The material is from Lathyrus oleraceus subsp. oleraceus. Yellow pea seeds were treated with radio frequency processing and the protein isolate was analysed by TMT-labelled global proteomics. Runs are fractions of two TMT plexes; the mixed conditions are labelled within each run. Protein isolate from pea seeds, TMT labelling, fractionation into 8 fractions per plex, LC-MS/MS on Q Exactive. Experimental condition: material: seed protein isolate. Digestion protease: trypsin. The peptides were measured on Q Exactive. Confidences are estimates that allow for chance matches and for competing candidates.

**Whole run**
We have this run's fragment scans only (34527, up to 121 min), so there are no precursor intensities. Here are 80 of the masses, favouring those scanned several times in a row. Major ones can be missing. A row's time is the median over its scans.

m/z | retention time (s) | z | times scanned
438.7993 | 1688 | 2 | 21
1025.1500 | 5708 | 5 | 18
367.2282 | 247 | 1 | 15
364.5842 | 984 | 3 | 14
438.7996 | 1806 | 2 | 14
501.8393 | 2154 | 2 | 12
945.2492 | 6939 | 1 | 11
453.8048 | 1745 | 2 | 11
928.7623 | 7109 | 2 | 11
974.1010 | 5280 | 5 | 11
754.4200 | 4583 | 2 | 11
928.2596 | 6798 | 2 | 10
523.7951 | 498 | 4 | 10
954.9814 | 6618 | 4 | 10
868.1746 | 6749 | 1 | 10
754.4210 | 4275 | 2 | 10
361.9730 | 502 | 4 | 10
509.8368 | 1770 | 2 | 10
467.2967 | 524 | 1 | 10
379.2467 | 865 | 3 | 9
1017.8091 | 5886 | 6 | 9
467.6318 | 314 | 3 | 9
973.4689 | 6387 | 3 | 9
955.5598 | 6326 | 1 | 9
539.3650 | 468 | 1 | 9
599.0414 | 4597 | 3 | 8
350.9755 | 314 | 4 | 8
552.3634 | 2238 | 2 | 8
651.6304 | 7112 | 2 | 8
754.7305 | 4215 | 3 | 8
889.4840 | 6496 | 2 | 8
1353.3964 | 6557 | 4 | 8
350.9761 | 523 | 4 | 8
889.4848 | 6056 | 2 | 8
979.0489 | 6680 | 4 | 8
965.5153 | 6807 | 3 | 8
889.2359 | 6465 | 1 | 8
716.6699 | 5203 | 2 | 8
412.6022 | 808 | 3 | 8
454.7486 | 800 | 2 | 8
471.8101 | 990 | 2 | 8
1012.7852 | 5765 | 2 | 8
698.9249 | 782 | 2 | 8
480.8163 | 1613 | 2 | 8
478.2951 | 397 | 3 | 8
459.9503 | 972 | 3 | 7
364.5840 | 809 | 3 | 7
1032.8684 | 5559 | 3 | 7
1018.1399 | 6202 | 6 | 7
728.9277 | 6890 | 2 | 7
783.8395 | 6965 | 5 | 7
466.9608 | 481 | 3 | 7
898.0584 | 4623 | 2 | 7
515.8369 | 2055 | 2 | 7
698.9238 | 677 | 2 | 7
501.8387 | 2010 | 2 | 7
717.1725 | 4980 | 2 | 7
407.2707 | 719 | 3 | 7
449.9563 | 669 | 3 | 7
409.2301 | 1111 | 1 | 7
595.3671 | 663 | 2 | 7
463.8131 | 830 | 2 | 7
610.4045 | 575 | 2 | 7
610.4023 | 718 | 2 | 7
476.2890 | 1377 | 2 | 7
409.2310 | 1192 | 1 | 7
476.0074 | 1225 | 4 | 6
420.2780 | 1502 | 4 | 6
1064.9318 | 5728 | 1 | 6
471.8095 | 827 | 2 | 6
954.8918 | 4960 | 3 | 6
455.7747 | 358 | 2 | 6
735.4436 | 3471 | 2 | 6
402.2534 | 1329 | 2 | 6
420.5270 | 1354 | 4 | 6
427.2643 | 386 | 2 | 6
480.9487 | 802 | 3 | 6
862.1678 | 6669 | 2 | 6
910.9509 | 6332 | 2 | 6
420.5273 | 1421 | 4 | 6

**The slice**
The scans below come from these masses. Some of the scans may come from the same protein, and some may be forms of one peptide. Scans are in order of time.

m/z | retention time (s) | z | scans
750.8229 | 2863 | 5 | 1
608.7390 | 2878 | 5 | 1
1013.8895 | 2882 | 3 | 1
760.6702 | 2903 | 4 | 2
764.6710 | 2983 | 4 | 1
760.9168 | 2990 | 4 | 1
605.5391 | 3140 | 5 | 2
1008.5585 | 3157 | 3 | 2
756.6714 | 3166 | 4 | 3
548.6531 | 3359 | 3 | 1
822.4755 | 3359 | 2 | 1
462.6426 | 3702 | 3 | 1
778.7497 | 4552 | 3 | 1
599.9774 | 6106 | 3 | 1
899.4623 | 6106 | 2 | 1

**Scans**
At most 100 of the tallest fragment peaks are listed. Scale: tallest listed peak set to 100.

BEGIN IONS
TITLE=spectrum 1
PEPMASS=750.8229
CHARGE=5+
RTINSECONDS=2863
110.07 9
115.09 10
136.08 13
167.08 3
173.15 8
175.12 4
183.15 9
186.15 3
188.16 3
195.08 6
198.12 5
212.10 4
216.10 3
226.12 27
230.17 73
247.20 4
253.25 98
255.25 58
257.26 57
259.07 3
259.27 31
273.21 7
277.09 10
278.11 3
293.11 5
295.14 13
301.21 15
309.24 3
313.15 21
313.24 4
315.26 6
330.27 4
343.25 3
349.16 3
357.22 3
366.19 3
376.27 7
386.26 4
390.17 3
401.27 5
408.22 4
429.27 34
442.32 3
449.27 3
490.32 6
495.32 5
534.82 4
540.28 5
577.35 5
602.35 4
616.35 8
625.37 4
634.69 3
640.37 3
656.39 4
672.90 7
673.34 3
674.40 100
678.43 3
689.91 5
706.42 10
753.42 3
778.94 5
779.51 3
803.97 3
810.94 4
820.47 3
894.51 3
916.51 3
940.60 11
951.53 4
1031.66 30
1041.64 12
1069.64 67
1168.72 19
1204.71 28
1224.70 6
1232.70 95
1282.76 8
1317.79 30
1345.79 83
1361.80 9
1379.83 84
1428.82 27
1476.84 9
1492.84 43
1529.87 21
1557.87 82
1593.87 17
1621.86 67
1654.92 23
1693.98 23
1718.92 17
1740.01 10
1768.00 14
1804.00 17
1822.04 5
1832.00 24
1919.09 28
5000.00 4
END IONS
Fragment annotation:
674.40 y4
1232.70 b7
1379.83 y8
1345.79 b8
1557.87 b10-CH4SO
230.17 intact tag
1621.86 b10
1069.64 b6
429.27 b2
1031.66 y5
1317.79 a8
1204.71 a7
1919.09 y13
226.12 internal-QP
1428.82 b9-CH4SO
1832.00 b12
1654.92 b11-CH4SO
1693.98 y11
313.15 internal-PQS
1168.72 y6
1804.00 a12
1593.87 a10
1718.92 b11
301.21 b1
1768.00 b12-CH4SO
136.08 imm Y
295.14 internal-PQS-H2O
1041.64 a6
940.60 b5
706.42 internal-PNHK(+229.16)
277.09 internal-M(+15.99)E
1361.80 y8-H2O
110.07 imm H
1476.84 y9-NH3
1282.76 y7
376.27 y1
273.21 a1
490.32 y2
401.27 a2
198.12 internal-QP-CO
1822.04 y12
577.35 y3
540.28 internal-PQSIN
293.11 internal-EY
495.32 internal-HK(+229.16)
212.10 internal-NP
951.53 y13-NH3++
656.39 y4-H2O
640.37 y13+++
259.07 internal-M(+15.99)E-H2O
803.97 y10++
916.51 b12++
216.10 internal-QS
349.16 internal-PNH
390.17 internal-LM(+15.99)E
Candidates:
  (+229.16)-AQPGK(+229.16)EYLM(+15.99)EPLPQSINPNHK(+229.16)PSNK(+229.16), probability 0.99
Protein: NADPH-dependent aldehyde reductase 1 (KIW84_040221, A0A9D4X4R2)

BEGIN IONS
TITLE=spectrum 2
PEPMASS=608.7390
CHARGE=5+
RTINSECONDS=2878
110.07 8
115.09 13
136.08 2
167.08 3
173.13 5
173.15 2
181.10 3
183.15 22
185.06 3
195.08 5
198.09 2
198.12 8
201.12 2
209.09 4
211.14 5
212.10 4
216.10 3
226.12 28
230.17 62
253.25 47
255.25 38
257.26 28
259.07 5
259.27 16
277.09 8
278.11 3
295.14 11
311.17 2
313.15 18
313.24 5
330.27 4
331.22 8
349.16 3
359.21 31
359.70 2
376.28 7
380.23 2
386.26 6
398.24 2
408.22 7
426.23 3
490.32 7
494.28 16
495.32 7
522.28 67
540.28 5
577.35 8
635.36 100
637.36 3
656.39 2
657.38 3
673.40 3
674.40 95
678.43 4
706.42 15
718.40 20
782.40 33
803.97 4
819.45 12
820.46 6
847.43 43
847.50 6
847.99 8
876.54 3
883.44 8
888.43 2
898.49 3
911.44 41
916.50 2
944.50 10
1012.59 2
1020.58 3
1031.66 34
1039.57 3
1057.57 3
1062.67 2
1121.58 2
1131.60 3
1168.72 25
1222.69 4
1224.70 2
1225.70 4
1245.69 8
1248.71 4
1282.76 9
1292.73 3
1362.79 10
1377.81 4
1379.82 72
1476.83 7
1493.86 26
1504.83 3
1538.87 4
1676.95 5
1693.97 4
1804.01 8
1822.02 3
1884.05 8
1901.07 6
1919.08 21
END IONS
Compared with scan 1, the neutral mass is about 710.42 Da lighter. Recurring here: that scan's y5, y6, y7, y8, y10++, y11, y12 and y13. Shifted by that mass: scan 1's b6 to 359.21 (b1 here), b7 to 522.28 (b2 here), b8 to 635.36 (b3 here), b10 to 911.44 (b5 here), b12 to 1121.58 (b7 here).
Fragment annotation:
635.36 b3
674.40 y4
1379.82 y8
522.28 b2
230.17 intact tag
911.44 b5
1031.66 y5
782.40 b4
359.21 b1
226.12 internal-PQ
1493.86 y9
1168.72 y6
183.15 internal-PL-CO
1919.08 y13
718.40 b4-CH4SO
313.15 internal-PQS
494.28 a2
706.42 internal-PNHK(+229.16)
295.14 internal-PQS-H2O
1362.79 y8-NH3
944.50 b6-CH4SO
1282.76 y7
198.12 internal-PQ-CO
883.44 a5
1804.01 y12-H2O
277.09 internal-M(+15.99)E
577.35 y3
110.07 imm H
331.22 a1
1476.83 y9-NH3
376.28 y1
490.32 y2
495.32 internal-HK(+229.16)
1901.07 y13-H2O
259.07 internal-M(+15.99)E-H2O
540.28 internal-PQSIN
1676.95 y11-NH3
173.13 internal-SI-CO
211.14 internal-PL
212.10 internal-NP
803.97 y10++
1693.97 y11
1057.57 b7-CH4SO
1822.02 y12
426.23 internal-LPQS
349.16 internal-PNH
216.10 internal-QS
657.38 y4-NH3
201.12 internal-SI
198.09 internal-QS-H2O
656.39 y4-H2O
1121.58 b7
136.08 imm Y
Candidates:
  (+229.16)-EYLM(+15.99)EPLPQSINPNHK(+229.16)PSNK(+229.16), probability 0.99
Protein: NADPH-dependent aldehyde reductase 1 (KIW84_040221, A0A9D4X4R2)

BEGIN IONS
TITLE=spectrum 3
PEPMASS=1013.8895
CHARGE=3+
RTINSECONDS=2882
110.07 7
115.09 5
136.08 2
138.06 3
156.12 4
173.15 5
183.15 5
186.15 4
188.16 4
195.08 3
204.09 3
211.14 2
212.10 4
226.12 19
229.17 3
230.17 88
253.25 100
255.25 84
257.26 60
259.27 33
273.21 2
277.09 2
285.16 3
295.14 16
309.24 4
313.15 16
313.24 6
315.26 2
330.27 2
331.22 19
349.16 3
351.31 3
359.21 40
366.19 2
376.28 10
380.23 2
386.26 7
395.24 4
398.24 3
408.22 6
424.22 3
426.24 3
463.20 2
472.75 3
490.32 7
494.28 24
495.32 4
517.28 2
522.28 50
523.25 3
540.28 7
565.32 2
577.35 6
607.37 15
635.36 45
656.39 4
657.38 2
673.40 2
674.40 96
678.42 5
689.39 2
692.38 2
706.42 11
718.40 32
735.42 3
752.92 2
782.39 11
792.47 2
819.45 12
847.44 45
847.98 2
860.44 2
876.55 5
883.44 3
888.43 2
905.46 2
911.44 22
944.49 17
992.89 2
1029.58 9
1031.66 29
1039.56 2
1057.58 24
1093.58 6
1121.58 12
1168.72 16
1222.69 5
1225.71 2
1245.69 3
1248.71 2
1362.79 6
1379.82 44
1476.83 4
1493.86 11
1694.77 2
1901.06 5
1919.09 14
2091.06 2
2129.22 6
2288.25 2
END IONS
The same neutral mass as scan 2, at another charge and at about the same time. The peaks in common include that scan's y2, y3, y4, y5, y6, y8, y9 and y13.
Fragment annotation:
674.40 y4
230.17 intact tag
522.28 b2
847.44 b5-CH4SO
635.36 b3
1379.82 y8
359.21 b1
718.40 b4-CH4SO
1031.66 y5
494.28 a2
1057.58 b7-CH4SO
911.44 b5
226.12 internal-PQ
331.22 a1
944.49 b6-CH4SO
313.15 internal-PQS
1168.72 y6
295.14 internal-PQS-H2O
607.37 a3
1919.09 y13
1121.58 b7
1493.86 y9
706.42 internal-PNHK(+229.16)
782.39 b4
376.28 y1
540.28 internal-PQSIN
110.07 imm H
490.32 y2
1362.79 y8-NH3
2129.22 y15
577.35 y3
1093.58 a7
183.15 internal-PL-CO
495.32 internal-HK(+229.16)
656.39 y4-H2O
212.10 internal-NP
1476.83 y9-NH3
426.24 internal-LPQS
883.44 a5
349.16 internal-PNH
277.09 internal-M(+15.99)E
657.38 y4-NH3
136.08 imm Y
211.14 internal-PL
463.20 internal-NPNH
Candidates:
  (+229.16)-EYLM(+15.99)EPLPQSINPNHK(+229.16)PSNK(+229.16), probability 0.99
Protein: NADPH-dependent aldehyde reductase 1 (KIW84_040221, A0A9D4X4R2)

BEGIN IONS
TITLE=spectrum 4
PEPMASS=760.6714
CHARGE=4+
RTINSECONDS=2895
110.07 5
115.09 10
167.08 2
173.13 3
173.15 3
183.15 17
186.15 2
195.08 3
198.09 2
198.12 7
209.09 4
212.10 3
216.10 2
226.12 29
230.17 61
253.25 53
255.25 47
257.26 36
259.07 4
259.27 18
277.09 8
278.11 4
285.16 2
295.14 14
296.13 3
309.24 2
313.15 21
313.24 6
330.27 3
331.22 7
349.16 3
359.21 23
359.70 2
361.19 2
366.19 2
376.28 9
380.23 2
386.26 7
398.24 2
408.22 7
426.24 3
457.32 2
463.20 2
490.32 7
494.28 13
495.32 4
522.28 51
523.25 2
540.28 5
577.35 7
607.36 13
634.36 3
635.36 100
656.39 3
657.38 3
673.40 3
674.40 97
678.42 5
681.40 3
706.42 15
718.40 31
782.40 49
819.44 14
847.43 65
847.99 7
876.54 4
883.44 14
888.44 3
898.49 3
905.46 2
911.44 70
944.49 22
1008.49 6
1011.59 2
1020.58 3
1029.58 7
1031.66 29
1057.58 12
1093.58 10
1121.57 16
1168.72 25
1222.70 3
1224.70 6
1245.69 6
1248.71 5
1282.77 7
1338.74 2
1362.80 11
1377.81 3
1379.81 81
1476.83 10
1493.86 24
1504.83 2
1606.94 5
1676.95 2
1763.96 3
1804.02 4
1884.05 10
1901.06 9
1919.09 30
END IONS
The same neutral mass as scan 2, at another charge and at about the same time. Recurring here: scan 2's y3, y4, y5, y6, y7, y8, y9 and y13.
Fragment annotation:
635.36 b3
674.40 y4
1379.81 y8
911.44 b5
847.43 b5-CH4SO
230.17 intact tag
522.28 b2
782.40 b4
718.40 b4-CH4SO
1919.09 y13
226.12 internal-PQ
1031.66 y5
1168.72 y6
1493.86 y9
359.21 b1
944.49 b6-CH4SO
313.15 internal-PQS
1121.57 b7
706.42 internal-PNHK(+229.16)
295.14 internal-PQS-H2O
883.44 a5
607.36 a3
494.28 a2
1057.58 b7-CH4SO
1362.80 y8-NH3
1093.58 a7
1476.83 y9-NH3
1901.06 y13-H2O
376.28 y1
277.09 internal-M(+15.99)E
198.12 internal-PQ-CO
577.35 y3
1282.77 y7
490.32 y2
331.22 a1
1008.49 b6
110.07 imm H
540.28 internal-PQSIN
1606.94 y10
259.07 internal-M(+15.99)E-H2O
495.32 internal-HK(+229.16)
1804.02 y12-H2O
349.16 internal-PNH
656.39 y4-H2O
212.10 internal-NP
681.40 y8-H2O++
426.24 internal-LPQS
657.38 y4-NH3
216.10 internal-QS
463.20 internal-NPNH
198.09 internal-QS-H2O
1676.95 y11-NH3
Candidates:
  (+229.16)-EYLM(+15.99)EPLPQSINPNHK(+229.16)PSNK(+229.16), probability 0.99
Protein: NADPH-dependent aldehyde reductase 1 (KIW84_040221, A0A9D4X4R2)

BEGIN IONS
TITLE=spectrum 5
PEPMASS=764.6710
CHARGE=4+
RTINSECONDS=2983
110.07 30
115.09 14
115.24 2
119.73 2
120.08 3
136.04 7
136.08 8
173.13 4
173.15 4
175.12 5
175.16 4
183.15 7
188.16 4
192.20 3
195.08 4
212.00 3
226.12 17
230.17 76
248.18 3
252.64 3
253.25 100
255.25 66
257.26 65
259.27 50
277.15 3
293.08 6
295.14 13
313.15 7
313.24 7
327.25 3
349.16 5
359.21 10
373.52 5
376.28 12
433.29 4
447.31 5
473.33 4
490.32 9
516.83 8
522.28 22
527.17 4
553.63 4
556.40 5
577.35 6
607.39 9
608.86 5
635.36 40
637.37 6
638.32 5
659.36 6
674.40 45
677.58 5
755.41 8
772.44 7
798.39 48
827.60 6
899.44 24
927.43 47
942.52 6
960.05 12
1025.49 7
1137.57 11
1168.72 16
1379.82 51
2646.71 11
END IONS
Compared with scan 2, this peptide measures about 16.00 Da heavier. Recurring here: that scan's b2, b3, y1, y2, y3, y4, y6 and y8. Shifted by that mass: that scan's b4 to 798.39, b5 to 927.43, b7 to 1137.57.
Fragment annotation:
230.17 intact tag
1379.82 y8
798.39 b4
927.43 b5
674.40 y4
635.36 b3
110.07 imm H
899.44 a5
522.28 b2
1168.72 y6
295.14 internal-PQS-H2O
376.28 y1
960.05 y13++
1137.57 b7
359.21 b1
490.32 y2
136.08 imm Y
313.15 internal-PQS
577.35 y3
349.16 internal-PNH
Candidates:
  (+229.16)-EYLM(+31.99)EPLPQSINPNHK(+229.16)PSNK(+229.16), probability 0.90
Protein: NADPH-dependent aldehyde reductase 1 (KIW84_040221, A0A9D4X4R2)

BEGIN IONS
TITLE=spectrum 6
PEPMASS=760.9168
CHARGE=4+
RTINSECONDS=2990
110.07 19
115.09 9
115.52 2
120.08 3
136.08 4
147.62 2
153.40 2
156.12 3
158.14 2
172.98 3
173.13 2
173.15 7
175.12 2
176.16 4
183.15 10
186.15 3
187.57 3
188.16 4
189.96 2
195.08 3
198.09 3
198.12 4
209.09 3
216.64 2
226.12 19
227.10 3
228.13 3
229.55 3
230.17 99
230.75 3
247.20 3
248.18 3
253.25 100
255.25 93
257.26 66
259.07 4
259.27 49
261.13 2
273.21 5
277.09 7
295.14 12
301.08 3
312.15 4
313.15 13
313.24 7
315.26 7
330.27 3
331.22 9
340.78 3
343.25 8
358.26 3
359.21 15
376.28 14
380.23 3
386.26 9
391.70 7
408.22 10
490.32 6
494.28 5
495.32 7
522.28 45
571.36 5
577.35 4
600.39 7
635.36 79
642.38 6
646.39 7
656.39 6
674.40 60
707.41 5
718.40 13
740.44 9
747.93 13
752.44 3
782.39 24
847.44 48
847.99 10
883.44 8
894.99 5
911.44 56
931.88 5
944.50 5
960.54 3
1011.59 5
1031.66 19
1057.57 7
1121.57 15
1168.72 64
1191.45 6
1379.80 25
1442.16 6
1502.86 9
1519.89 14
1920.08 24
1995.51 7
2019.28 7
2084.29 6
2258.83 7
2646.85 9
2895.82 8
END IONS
Against scan 2, this peptide measures about 0.98 Da heavier. Recurring here: that scan's b7, y1, y2, y3, y4, y5, y6 and y8. Shifted by that mass: scan 2's y13 to 1920.08.
Fragment annotation:
230.17 intact tag
635.36 b3
1168.72 y6
674.40 y4
911.44 b5
847.44 b5-CH4SO
522.28 b2
1379.80 y8
1920.08 y13
782.39 b4
110.07 imm H
1031.66 y5
359.21 b1
1121.57 b7
376.28 y1
718.40 b4-CH4SO
747.93 y9++
313.15 internal-PQS
295.14 internal-PQS-H2O
847.99 y11++
331.22 a1
883.44 a5
1057.57 b7-CH4SO
656.39 y4-H2O
490.32 y2
944.50 b6-CH4SO
494.28 a2
577.35 y3
136.08 imm Y
358.26 y1-H2O
960.54 y13++
Candidates:
  (+229.16)-EYLM(+15.99)EPLPQSIN(+0.98)PNHK(+229.16)PSNK(+229.16), probability 0.60
  (+229.16)-EYLM(+15.99)EPLPQSINPN(+0.98)HK(+229.16)PSNK(+229.16), probability 0.40
Protein: NADPH-dependent aldehyde reductase 1 (KIW84_040221, A0A9D4X4R2)

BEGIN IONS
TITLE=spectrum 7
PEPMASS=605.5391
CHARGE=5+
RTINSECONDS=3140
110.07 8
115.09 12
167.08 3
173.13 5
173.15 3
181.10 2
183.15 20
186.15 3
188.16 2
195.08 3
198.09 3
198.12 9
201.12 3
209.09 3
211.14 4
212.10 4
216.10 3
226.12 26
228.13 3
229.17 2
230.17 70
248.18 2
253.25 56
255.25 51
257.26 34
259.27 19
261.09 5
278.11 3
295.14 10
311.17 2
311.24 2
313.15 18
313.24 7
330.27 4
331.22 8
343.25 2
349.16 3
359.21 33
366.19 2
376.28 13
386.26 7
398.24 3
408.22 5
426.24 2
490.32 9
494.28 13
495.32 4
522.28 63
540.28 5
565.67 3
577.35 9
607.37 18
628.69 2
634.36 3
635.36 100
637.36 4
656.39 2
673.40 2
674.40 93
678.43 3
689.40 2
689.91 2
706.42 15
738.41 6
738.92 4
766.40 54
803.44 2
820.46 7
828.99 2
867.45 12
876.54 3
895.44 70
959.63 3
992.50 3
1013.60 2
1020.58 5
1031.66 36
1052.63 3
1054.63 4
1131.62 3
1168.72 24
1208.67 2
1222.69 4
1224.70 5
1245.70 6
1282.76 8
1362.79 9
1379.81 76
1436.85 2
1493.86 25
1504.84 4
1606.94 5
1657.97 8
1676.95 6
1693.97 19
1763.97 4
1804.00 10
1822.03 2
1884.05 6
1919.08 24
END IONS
Compared with scan 3, the neutral mass is about 15.99 Da lighter. Recurring here: that scan's y2, y3, y4, y5, y6, y8, y9 and y13. Moved by the same mass: scan 3's b4 to 766.40, b5 to 895.44.
Fragment annotation:
635.36 b3
674.40 y4
1379.81 y8
895.44 b5
230.17 intact tag
522.28 b2
766.40 b4
1031.66 y5
359.21 b1
226.12 internal-PQ
1493.86 y9
1168.72 y6
1919.08 y13
183.15 internal-PL-CO
1693.97 y11
607.37 a3
313.15 internal-PQS
706.42 internal-PNHK(+229.16)
376.28 y1
494.28 a2
867.45 a5
295.14 internal-PQS-H2O
1362.79 y8-NH3
490.32 y2
577.35 y3
198.12 internal-PQ-CO
1282.76 y7
331.22 a1
110.07 imm H
1676.95 y11-NH3
738.41 a4
261.09 internal-ME
1606.94 y10
540.28 internal-PQSIN
173.13 internal-SI-CO
211.14 internal-PL
495.32 internal-HK(+229.16)
738.92 y9-NH3++
212.10 internal-NP
216.10 internal-QS
992.50 b6
349.16 internal-PNH
228.13 internal-IN
201.12 internal-SI
198.09 internal-QS-H2O
426.24 internal-LPQS
1822.03 y12
656.39 y4-H2O
Candidates:
  (+229.16)-EYLMEPLPQSINPNHK(+229.16)PSNK(+229.16), probability 0.99
Protein: NADPH-dependent aldehyde reductase 1 (KIW84_040221, A0A9D4X4R2)

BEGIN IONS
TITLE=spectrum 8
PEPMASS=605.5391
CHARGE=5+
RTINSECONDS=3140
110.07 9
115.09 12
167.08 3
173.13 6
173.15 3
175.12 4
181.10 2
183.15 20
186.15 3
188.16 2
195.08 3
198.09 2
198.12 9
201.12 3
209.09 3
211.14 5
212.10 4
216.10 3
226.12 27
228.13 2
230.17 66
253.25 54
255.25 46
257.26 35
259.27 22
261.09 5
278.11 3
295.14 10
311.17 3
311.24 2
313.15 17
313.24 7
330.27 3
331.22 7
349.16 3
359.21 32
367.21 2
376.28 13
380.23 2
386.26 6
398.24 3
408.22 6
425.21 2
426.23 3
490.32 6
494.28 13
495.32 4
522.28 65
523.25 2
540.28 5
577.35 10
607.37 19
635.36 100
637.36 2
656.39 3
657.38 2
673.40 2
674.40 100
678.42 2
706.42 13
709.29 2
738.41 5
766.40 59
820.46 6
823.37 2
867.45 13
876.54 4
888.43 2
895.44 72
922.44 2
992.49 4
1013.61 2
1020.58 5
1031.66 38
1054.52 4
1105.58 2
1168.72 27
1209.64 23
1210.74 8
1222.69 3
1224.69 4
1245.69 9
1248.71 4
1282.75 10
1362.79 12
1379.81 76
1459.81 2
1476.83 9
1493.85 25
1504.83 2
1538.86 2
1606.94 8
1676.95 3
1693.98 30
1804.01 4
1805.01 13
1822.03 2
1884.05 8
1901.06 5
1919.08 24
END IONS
The same precursor as scan 7 and at about the same time. The peaks in common include scan 7's y5, y6, y8, y9, y10, y11, y12 and y13.
Fragment annotation:
635.36 b3
674.40 y4
1379.81 y8
895.44 b5
230.17 intact tag
522.28 b2
766.40 b4
1031.66 y5
359.21 b1
1693.98 y11
1168.72 y6
226.12 internal-PQ
1493.85 y9
1919.08 y13
183.15 internal-PL-CO
607.37 a3
313.15 internal-PQS
376.28 y1
706.42 internal-PNHK(+229.16)
494.28 a2
1805.01 y12-NH3
867.45 a5
1362.79 y8-NH3
295.14 internal-PQS-H2O
577.35 y3
110.07 imm H
1476.83 y9-NH3
198.12 internal-PQ-CO
1606.94 y10
331.22 a1
490.32 y2
173.13 internal-SI-CO
261.09 internal-ME
540.28 internal-PQSIN
738.41 a4
1901.06 y13-H2O
211.14 internal-PL
495.32 internal-HK(+229.16)
992.49 b6
212.10 internal-NP
1676.95 y11-NH3
426.23 internal-LPQS
201.12 internal-SI
216.10 internal-QS
349.16 internal-PNH
656.39 y4-H2O
657.38 y4-NH3
1822.03 y12
228.13 internal-IN
198.09 internal-QS-H2O
1105.58 b7
Candidates:
  (+229.16)-EYLMEPLPQSINPNHK(+229.16)PSNK(+229.16), probability 0.99
Protein: NADPH-dependent aldehyde reductase 1 (KIW84_040221, A0A9D4X4R2)

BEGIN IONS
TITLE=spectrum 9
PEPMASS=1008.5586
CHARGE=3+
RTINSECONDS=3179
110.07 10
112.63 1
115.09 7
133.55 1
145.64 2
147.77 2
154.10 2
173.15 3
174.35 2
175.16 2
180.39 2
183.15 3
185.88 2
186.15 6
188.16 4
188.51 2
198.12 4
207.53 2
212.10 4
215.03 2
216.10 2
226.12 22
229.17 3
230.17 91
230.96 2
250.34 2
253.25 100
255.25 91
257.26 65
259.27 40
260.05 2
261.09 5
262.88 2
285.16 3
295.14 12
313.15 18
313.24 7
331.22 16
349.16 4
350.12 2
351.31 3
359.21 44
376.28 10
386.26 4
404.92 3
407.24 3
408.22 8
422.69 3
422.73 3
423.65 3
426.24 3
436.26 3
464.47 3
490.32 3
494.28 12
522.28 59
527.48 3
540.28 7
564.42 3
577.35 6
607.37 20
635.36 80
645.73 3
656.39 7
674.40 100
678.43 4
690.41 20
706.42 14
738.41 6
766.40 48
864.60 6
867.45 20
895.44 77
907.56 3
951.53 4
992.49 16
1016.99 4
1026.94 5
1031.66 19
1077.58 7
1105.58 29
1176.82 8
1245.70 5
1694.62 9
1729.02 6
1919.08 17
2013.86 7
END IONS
Same neutral mass as scan 7, at another charge. The peaks in common include that scan's b5, b6, y1, y2, y3, y4, y5 and y13.
Fragment annotation:
674.40 y4
230.17 intact tag
635.36 b3
895.44 b5
522.28 b2
766.40 b4
359.21 b1
1105.58 b7
226.12 internal-PQ
867.45 a5
690.41 y8++
607.37 a3
1031.66 y5
313.15 internal-PQS
1919.08 y13
331.22 a1
992.49 b6
706.42 internal-PNHK(+229.16)
295.14 internal-PQS-H2O
494.28 a2
376.28 y1
110.07 imm H
1077.58 a7
540.28 internal-PQSIN
656.39 y4-H2O
738.41 a4
577.35 y3
261.09 internal-ME
212.10 internal-NP
951.53 y13-NH3++
349.16 internal-PNH
198.12 internal-PQ-CO
426.24 internal-LPQS
490.32 y2
436.26 internal-PLPQ
216.10 internal-QS
Candidates:
  (+229.16)-EYLMEPLPQSINPNHK(+229.16)PSNK(+229.16), probability 0.99
Protein: NADPH-dependent aldehyde reductase 1 (KIW84_040221, A0A9D4X4R2)

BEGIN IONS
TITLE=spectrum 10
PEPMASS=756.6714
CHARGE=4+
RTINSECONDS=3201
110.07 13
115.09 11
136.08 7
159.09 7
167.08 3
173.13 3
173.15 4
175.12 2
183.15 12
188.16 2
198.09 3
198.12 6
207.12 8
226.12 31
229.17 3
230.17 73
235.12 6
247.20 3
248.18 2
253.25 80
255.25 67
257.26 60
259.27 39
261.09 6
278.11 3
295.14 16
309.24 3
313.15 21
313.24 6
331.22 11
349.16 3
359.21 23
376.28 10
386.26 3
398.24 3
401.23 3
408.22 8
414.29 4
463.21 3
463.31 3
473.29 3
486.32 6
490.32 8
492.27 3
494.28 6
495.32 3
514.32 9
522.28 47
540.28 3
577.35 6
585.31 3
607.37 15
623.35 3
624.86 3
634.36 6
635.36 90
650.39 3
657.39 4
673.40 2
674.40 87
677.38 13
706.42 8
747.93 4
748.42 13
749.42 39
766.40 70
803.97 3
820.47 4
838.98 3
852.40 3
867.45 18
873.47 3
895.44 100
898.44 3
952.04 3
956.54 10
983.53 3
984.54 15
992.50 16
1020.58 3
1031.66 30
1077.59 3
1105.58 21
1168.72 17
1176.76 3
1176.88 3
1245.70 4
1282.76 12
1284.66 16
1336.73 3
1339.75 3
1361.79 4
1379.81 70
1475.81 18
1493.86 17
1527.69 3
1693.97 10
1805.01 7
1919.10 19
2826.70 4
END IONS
Same neutral mass as scan 9, at another charge and at about the same time. Recurring here: that scan's b6, b7, y1, y2, y3, y4, y5 and y13.
Fragment annotation:
895.44 b5
635.36 b3
674.40 y4
230.17 intact tag
766.40 b4
1379.81 y8
522.28 b2
226.12 internal-PQ
1031.66 y5
359.21 b1
1105.58 b7
313.15 internal-PQS
1919.10 y13
867.45 a5
1493.86 y9
1168.72 y6
992.50 b6
295.14 internal-PQS-H2O
607.37 a3
110.07 imm H
1282.76 y7
331.22 a1
376.28 y1
1693.97 y11
490.32 y2
706.42 internal-PNHK(+229.16)
136.08 imm Y
1805.01 y12-NH3
494.28 a2
198.12 internal-PQ-CO
577.35 y3
261.09 internal-ME
803.97 y10++
838.98 y11-NH3++
473.29 y2-NH3
463.21 internal-NPNH
540.28 internal-PQSIN
495.32 internal-HK(+229.16)
349.16 internal-PNH
Candidates:
  (+229.16)-EYLMEPLPQSINPNHK(+229.16)PSNK(+229.16), probability 0.99
Protein: NADPH-dependent aldehyde reductase 1 (KIW84_040221, A0A9D4X4R2)

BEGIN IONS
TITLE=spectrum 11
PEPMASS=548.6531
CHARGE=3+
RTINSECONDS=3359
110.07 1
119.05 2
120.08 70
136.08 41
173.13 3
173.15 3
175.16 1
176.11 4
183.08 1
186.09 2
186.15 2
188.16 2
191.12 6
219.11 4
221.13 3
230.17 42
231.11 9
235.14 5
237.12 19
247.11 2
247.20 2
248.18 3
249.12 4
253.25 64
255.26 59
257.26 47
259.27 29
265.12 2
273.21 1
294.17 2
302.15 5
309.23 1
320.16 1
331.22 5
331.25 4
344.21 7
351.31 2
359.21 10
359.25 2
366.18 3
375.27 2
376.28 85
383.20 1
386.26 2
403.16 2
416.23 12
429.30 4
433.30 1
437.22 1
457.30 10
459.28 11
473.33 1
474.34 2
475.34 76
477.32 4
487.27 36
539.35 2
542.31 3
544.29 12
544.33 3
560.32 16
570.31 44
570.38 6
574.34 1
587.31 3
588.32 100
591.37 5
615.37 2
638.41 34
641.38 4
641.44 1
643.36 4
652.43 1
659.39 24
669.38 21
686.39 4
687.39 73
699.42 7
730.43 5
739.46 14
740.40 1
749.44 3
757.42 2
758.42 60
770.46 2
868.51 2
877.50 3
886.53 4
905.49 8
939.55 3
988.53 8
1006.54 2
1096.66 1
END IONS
Fragment annotation:
588.32 b4
376.28 y1
475.34 y2
687.39 b5
120.08 imm F
758.42 b6
570.31 b4-H2O
230.17 intact tag
136.08 imm Y
487.27 b3
638.41 y3
659.39 a5
669.38 b5-H2O
237.12 internal-TY-CO
560.32 a4
739.46 y4
416.23 b2
459.28 a3
359.21 b1
231.11 internal-FT-H2O
905.49 b7
988.53 b8-H2O
191.12 internal-AF-CO
302.15 internal-AFT-H2O
730.43 a6
331.22 a1
249.12 internal-FT
219.11 internal-AF
886.53 y5
877.50 a7
221.13 internal-FT-CO
939.55 y6-H2O
265.12 internal-TY
868.51 y5-H2O
359.25 y1-NH3
247.11 internal-TY-H2O
1006.54 b8
320.16 internal-AFT
Candidates:
  (+229.16)-EGATVAFTYVK(+229.16), probability 0.99
Protein: NADPH-dependent aldehyde reductase 1 (KIW84_040221, A0A9D4X4R2)

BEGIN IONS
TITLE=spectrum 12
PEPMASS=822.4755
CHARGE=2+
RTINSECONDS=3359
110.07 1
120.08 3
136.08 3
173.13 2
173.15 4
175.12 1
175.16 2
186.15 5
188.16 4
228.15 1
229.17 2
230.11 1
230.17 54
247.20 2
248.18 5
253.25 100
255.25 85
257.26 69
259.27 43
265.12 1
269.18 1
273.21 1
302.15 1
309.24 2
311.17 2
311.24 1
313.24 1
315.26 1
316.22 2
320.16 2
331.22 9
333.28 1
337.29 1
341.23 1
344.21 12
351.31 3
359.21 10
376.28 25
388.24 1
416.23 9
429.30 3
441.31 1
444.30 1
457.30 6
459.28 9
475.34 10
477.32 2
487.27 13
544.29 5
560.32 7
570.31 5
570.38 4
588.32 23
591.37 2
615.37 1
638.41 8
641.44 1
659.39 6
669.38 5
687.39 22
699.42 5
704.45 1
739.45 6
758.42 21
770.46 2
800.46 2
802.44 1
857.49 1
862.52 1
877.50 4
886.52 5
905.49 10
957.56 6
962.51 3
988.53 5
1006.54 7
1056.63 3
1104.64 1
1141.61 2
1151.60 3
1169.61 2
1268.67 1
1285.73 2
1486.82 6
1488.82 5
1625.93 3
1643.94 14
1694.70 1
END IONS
Same neutral mass as scan 11, at another charge and at about the same time. The peaks in common include that scan's b6, b7, b8, y1, y2, y3, y4 and y5.
Fragment annotation:
230.17 intact tag
376.28 y1
588.32 b4
687.39 b5
758.42 b6
1643.94 parent
487.27 b3
905.49 b7
475.34 y2
359.21 b1
331.22 a1
459.28 a3
416.23 b2
638.41 y3
560.32 a4
1006.54 b8
739.45 y4
659.39 a5
957.56 y6
570.31 b4-H2O
886.52 y5
988.53 b8-H2O
669.38 b5-H2O
877.50 a7
136.08 imm Y
1151.60 b9-H2O
120.08 imm F
1056.63 y7
1169.61 b9
1285.73 y10
320.16 internal-AFT
1141.61 a9
302.15 internal-AFT-H2O
230.11 internal-GAT
388.24 a2
1268.67 b10
Candidates:
  (+229.16)-EGATVAFTYVK(+229.16), probability 0.99
Protein: NADPH-dependent aldehyde reductase 1 (KIW84_040221, A0A9D4X4R2)

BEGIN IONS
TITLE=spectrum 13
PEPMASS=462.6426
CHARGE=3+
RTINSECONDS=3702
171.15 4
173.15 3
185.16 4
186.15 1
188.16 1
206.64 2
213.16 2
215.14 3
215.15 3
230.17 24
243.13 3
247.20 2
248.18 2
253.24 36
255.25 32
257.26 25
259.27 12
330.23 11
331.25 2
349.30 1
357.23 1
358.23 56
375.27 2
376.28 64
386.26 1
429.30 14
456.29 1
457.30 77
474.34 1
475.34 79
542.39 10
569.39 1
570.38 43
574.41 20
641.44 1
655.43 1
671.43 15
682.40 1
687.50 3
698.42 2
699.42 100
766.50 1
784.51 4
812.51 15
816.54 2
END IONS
Fragment annotation:
699.42 b4
475.34 y2
457.30 b2
376.28 y1
358.23 b1
570.38 b3
230.17 intact tag
574.41 y3
812.51 b5
671.43 a4
429.30 a2
330.23 a1
542.39 a3
185.16 internal-VI-CO
784.51 a5
687.50 y4
215.14 internal-IE-CO
243.13 internal-IE
816.54 y5
213.16 internal-VI
682.40 b4-NH3
Candidates:
  (+229.16)-QVIELVVK(+229.16), probability 0.99
Protein: NADPH-dependent aldehyde reductase 1 (KIW84_040221, A0A9D4X4R2)

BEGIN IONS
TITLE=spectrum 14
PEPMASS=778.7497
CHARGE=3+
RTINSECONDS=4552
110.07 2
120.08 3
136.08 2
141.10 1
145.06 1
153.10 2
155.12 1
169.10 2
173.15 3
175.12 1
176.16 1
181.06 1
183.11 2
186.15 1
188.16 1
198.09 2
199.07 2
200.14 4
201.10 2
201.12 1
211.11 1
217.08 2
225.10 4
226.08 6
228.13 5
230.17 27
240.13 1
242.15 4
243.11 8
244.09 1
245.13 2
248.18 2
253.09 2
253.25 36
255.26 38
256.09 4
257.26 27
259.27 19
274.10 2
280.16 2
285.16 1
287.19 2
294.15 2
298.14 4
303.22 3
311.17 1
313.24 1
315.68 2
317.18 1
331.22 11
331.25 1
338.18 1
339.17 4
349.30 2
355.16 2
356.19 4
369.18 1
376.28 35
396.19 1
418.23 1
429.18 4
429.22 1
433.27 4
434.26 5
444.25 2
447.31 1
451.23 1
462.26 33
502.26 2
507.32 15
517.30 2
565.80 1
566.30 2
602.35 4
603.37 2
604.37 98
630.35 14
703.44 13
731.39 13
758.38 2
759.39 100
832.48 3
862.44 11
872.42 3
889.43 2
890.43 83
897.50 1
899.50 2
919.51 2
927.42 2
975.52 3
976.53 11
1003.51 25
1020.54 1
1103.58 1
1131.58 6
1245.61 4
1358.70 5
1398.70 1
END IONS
Fragment annotation:
759.39 b5
604.37 y3
890.43 b6
376.28 y1
462.26 b2
230.17 intact tag
1003.51 b7
507.32 y2
630.35 b4
731.39 a5
703.44 y4
976.53 y7
862.44 a6
331.22 b1
243.11 internal-QN
1131.58 b8
434.26 a2
1358.70 b10
228.13 internal-NL
242.15 internal-IQ
298.14 internal-PAE
256.09 internal-GSE-H2O
200.14 internal-NL-CO
602.35 a4
429.18 internal-MPAE
356.19 internal-IQN
1245.61 b9
975.52 a7
872.42 b6-H2O
832.48 y5
303.22 a1
444.25 b2-H2O
919.51 y6
199.07 internal-SE-H2O
274.10 internal-GSE
217.08 internal-SE
169.10 internal-PA
245.13 internal-MI
1398.70 b11-NH3
145.06 internal-GS
1103.58 a8
285.16 internal-NLG
141.10 internal-PA-CO
Candidates:
  (+229.16)-TMPAEMIQNLGSEVPMK(+229.16), probability 0.99
Protein: NADPH-dependent aldehyde reductase 1 (KIW84_040221, A0A9D4X4R2)

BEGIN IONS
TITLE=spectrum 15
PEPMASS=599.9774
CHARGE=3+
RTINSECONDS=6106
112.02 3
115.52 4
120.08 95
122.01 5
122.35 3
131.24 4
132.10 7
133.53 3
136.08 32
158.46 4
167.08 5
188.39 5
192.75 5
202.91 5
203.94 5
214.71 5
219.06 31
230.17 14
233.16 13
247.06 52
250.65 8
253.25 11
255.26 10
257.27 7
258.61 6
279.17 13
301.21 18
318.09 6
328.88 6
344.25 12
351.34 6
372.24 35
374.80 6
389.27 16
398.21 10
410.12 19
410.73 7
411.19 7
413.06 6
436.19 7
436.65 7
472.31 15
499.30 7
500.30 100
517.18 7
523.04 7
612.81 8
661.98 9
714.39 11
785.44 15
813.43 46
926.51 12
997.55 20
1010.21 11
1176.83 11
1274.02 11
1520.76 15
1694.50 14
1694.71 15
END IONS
Fragment annotation:
500.30 b3
120.08 imm F
247.06 internal-PC[+45.9877]
813.43 b6
372.24 b2
136.08 imm Y
219.06 internal-PC[+45.9877]-CO
997.55 b8
410.12 internal-PC[+45.9877]Y
301.21 b1
472.31 a3
785.44 a6
230.17 intact tag
279.17 y2
344.25 a2
926.51 b7
132.10 y1
318.09 internal-APC[+45.9877]
Candidates:
  [+229.1629]-AAQPSEIAPC[+45.9877]YLFL, probability 0.90
Protein: NADPH-dependent aldehyde reductase 1 (KIW84_040221, A0A9D4X4R2)

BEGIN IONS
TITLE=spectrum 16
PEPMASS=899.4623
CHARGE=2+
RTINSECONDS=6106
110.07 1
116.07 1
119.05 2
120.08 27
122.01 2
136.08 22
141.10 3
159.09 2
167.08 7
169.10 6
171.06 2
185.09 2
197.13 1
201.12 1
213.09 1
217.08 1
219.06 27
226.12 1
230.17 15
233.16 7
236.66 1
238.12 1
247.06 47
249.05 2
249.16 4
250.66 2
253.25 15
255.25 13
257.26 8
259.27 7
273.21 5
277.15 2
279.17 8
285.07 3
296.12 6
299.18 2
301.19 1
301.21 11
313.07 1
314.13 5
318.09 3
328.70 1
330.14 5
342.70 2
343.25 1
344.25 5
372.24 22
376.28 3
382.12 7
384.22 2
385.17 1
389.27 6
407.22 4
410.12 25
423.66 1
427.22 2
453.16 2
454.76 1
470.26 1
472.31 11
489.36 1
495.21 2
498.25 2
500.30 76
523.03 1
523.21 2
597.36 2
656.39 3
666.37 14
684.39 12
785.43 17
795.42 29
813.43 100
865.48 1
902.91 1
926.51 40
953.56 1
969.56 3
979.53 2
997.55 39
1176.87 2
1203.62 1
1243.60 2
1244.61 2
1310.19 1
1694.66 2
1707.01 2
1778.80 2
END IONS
The same neutral mass as scan 15, in a different charge state and at about the same time. Recurring here: scan 15's b1, b2, b3, b6, b7, b8 and y2.
Fragment annotation:
813.43 b6
500.30 b3
247.06 internal-PC[+45.9877]
926.51 b7
997.55 b8
795.42 b6-H2O
219.06 internal-PC[+45.9877]-CO
120.08 imm F
410.12 internal-PC[+45.9877]Y
136.08 imm Y
372.24 b2
785.43 a6
230.17 intact tag
666.37 b5-H2O
684.39 b5
472.31 a3
301.21 b1
279.17 y2
167.08 internal-PS-H2O
169.10 internal-AP
296.12 internal-PSE-H2O
314.13 internal-PSE
344.25 a2
273.21 a1
249.16 internal-YL-CO
318.09 internal-APC[+45.9877]
285.07 internal-C[+45.9877]Y-CO
969.56 a8
141.10 internal-AP-CO
656.39 a5
427.22 internal-PSEI
979.53 b8-H2O
523.21 internal-PC[+45.9877]YL
185.09 internal-PS
597.36 b4
498.25 internal-PSEIA
277.15 internal-YL
1243.60 b10
226.12 internal-QP
313.07 internal-C[+45.9877]Y
217.08 internal-SE
Candidates:
  [+229.1629]-AAQPSEIAPC[+45.9877]YLFL, probability 0.90
Protein: NADPH-dependent aldehyde reductase 1 (KIW84_040221, A0A9D4X4R2)

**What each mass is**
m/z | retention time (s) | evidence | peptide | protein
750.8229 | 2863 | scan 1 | (+229.16)-AQPGK(+229.16)EYLM(+15.99)EPLPQSINPNHK(+229.16)PSNK(+229.16) | NADPH-dependent aldehyde reductase 1 (A0A9D4X4R2)
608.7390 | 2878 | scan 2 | (+229.16)-EYLM(+15.99)EPLPQSINPNHK(+229.16)PSNK(+229.16) | NADPH-dependent aldehyde reductase 1 (A0A9D4X4R2)
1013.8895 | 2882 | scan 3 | (+229.16)-EYLM(+15.99)EPLPQSINPNHK(+229.16)PSNK(+229.16) | NADPH-dependent aldehyde reductase 1 (A0A9D4X4R2)
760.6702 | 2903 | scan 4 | (+229.16)-EYLM(+15.99)EPLPQSINPNHK(+229.16)PSNK(+229.16) | NADPH-dependent aldehyde reductase 1 (A0A9D4X4R2)
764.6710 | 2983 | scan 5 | (+229.16)-EYLM(+31.99)EPLPQSINPNHK(+229.16)PSNK(+229.16) | NADPH-dependent aldehyde reductase 1 (A0A9D4X4R2)
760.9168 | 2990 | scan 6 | (+229.16)-EYLM(+15.99)EPLPQSIN(+0.98)PNHK(+229.16)PSNK(+229.16) (site uncertain) | NADPH-dependent aldehyde reductase 1 (A0A9D4X4R2)
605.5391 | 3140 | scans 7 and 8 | (+229.16)-EYLMEPLPQSINPNHK(+229.16)PSNK(+229.16) | NADPH-dependent aldehyde reductase 1 (A0A9D4X4R2)
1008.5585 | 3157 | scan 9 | (+229.16)-EYLMEPLPQSINPNHK(+229.16)PSNK(+229.16) | NADPH-dependent aldehyde reductase 1 (A0A9D4X4R2)
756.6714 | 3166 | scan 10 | (+229.16)-EYLMEPLPQSINPNHK(+229.16)PSNK(+229.16) | NADPH-dependent aldehyde reductase 1 (A0A9D4X4R2)
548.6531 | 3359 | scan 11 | (+229.16)-EGATVAFTYVK(+229.16) | NADPH-dependent aldehyde reductase 1 (A0A9D4X4R2)
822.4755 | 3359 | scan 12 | (+229.16)-EGATVAFTYVK(+229.16) | NADPH-dependent aldehyde reductase 1 (A0A9D4X4R2)
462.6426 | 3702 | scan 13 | (+229.16)-QVIELVVK(+229.16) | NADPH-dependent aldehyde reductase 1 (A0A9D4X4R2)
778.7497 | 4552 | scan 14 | (+229.16)-TMPAEMIQNLGSEVPMK(+229.16) | NADPH-dependent aldehyde reductase 1 (A0A9D4X4R2)
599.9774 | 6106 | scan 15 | [+229.1629]-AAQPSEIAPC[+45.9877]YLFL | NADPH-dependent aldehyde reductase 1 (A0A9D4X4R2)
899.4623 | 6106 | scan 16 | [+229.1629]-AAQPSEIAPC[+45.9877]YLFL | NADPH-dependent aldehyde reductase 1 (A0A9D4X4R2)

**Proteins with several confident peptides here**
- Scans 1, 2, 3, 4, 5, 6, 7, 8, 9, 10, 11, 12, 13, 14, 15 and 16: 6 peptides of NADPH-dependent aldehyde reductase 1 (KIW84_040221, A0A9D4X4R2). These scans cover residues 15-39, 65-75, 115-122, 238-254 and 256-269 of its 293 residues.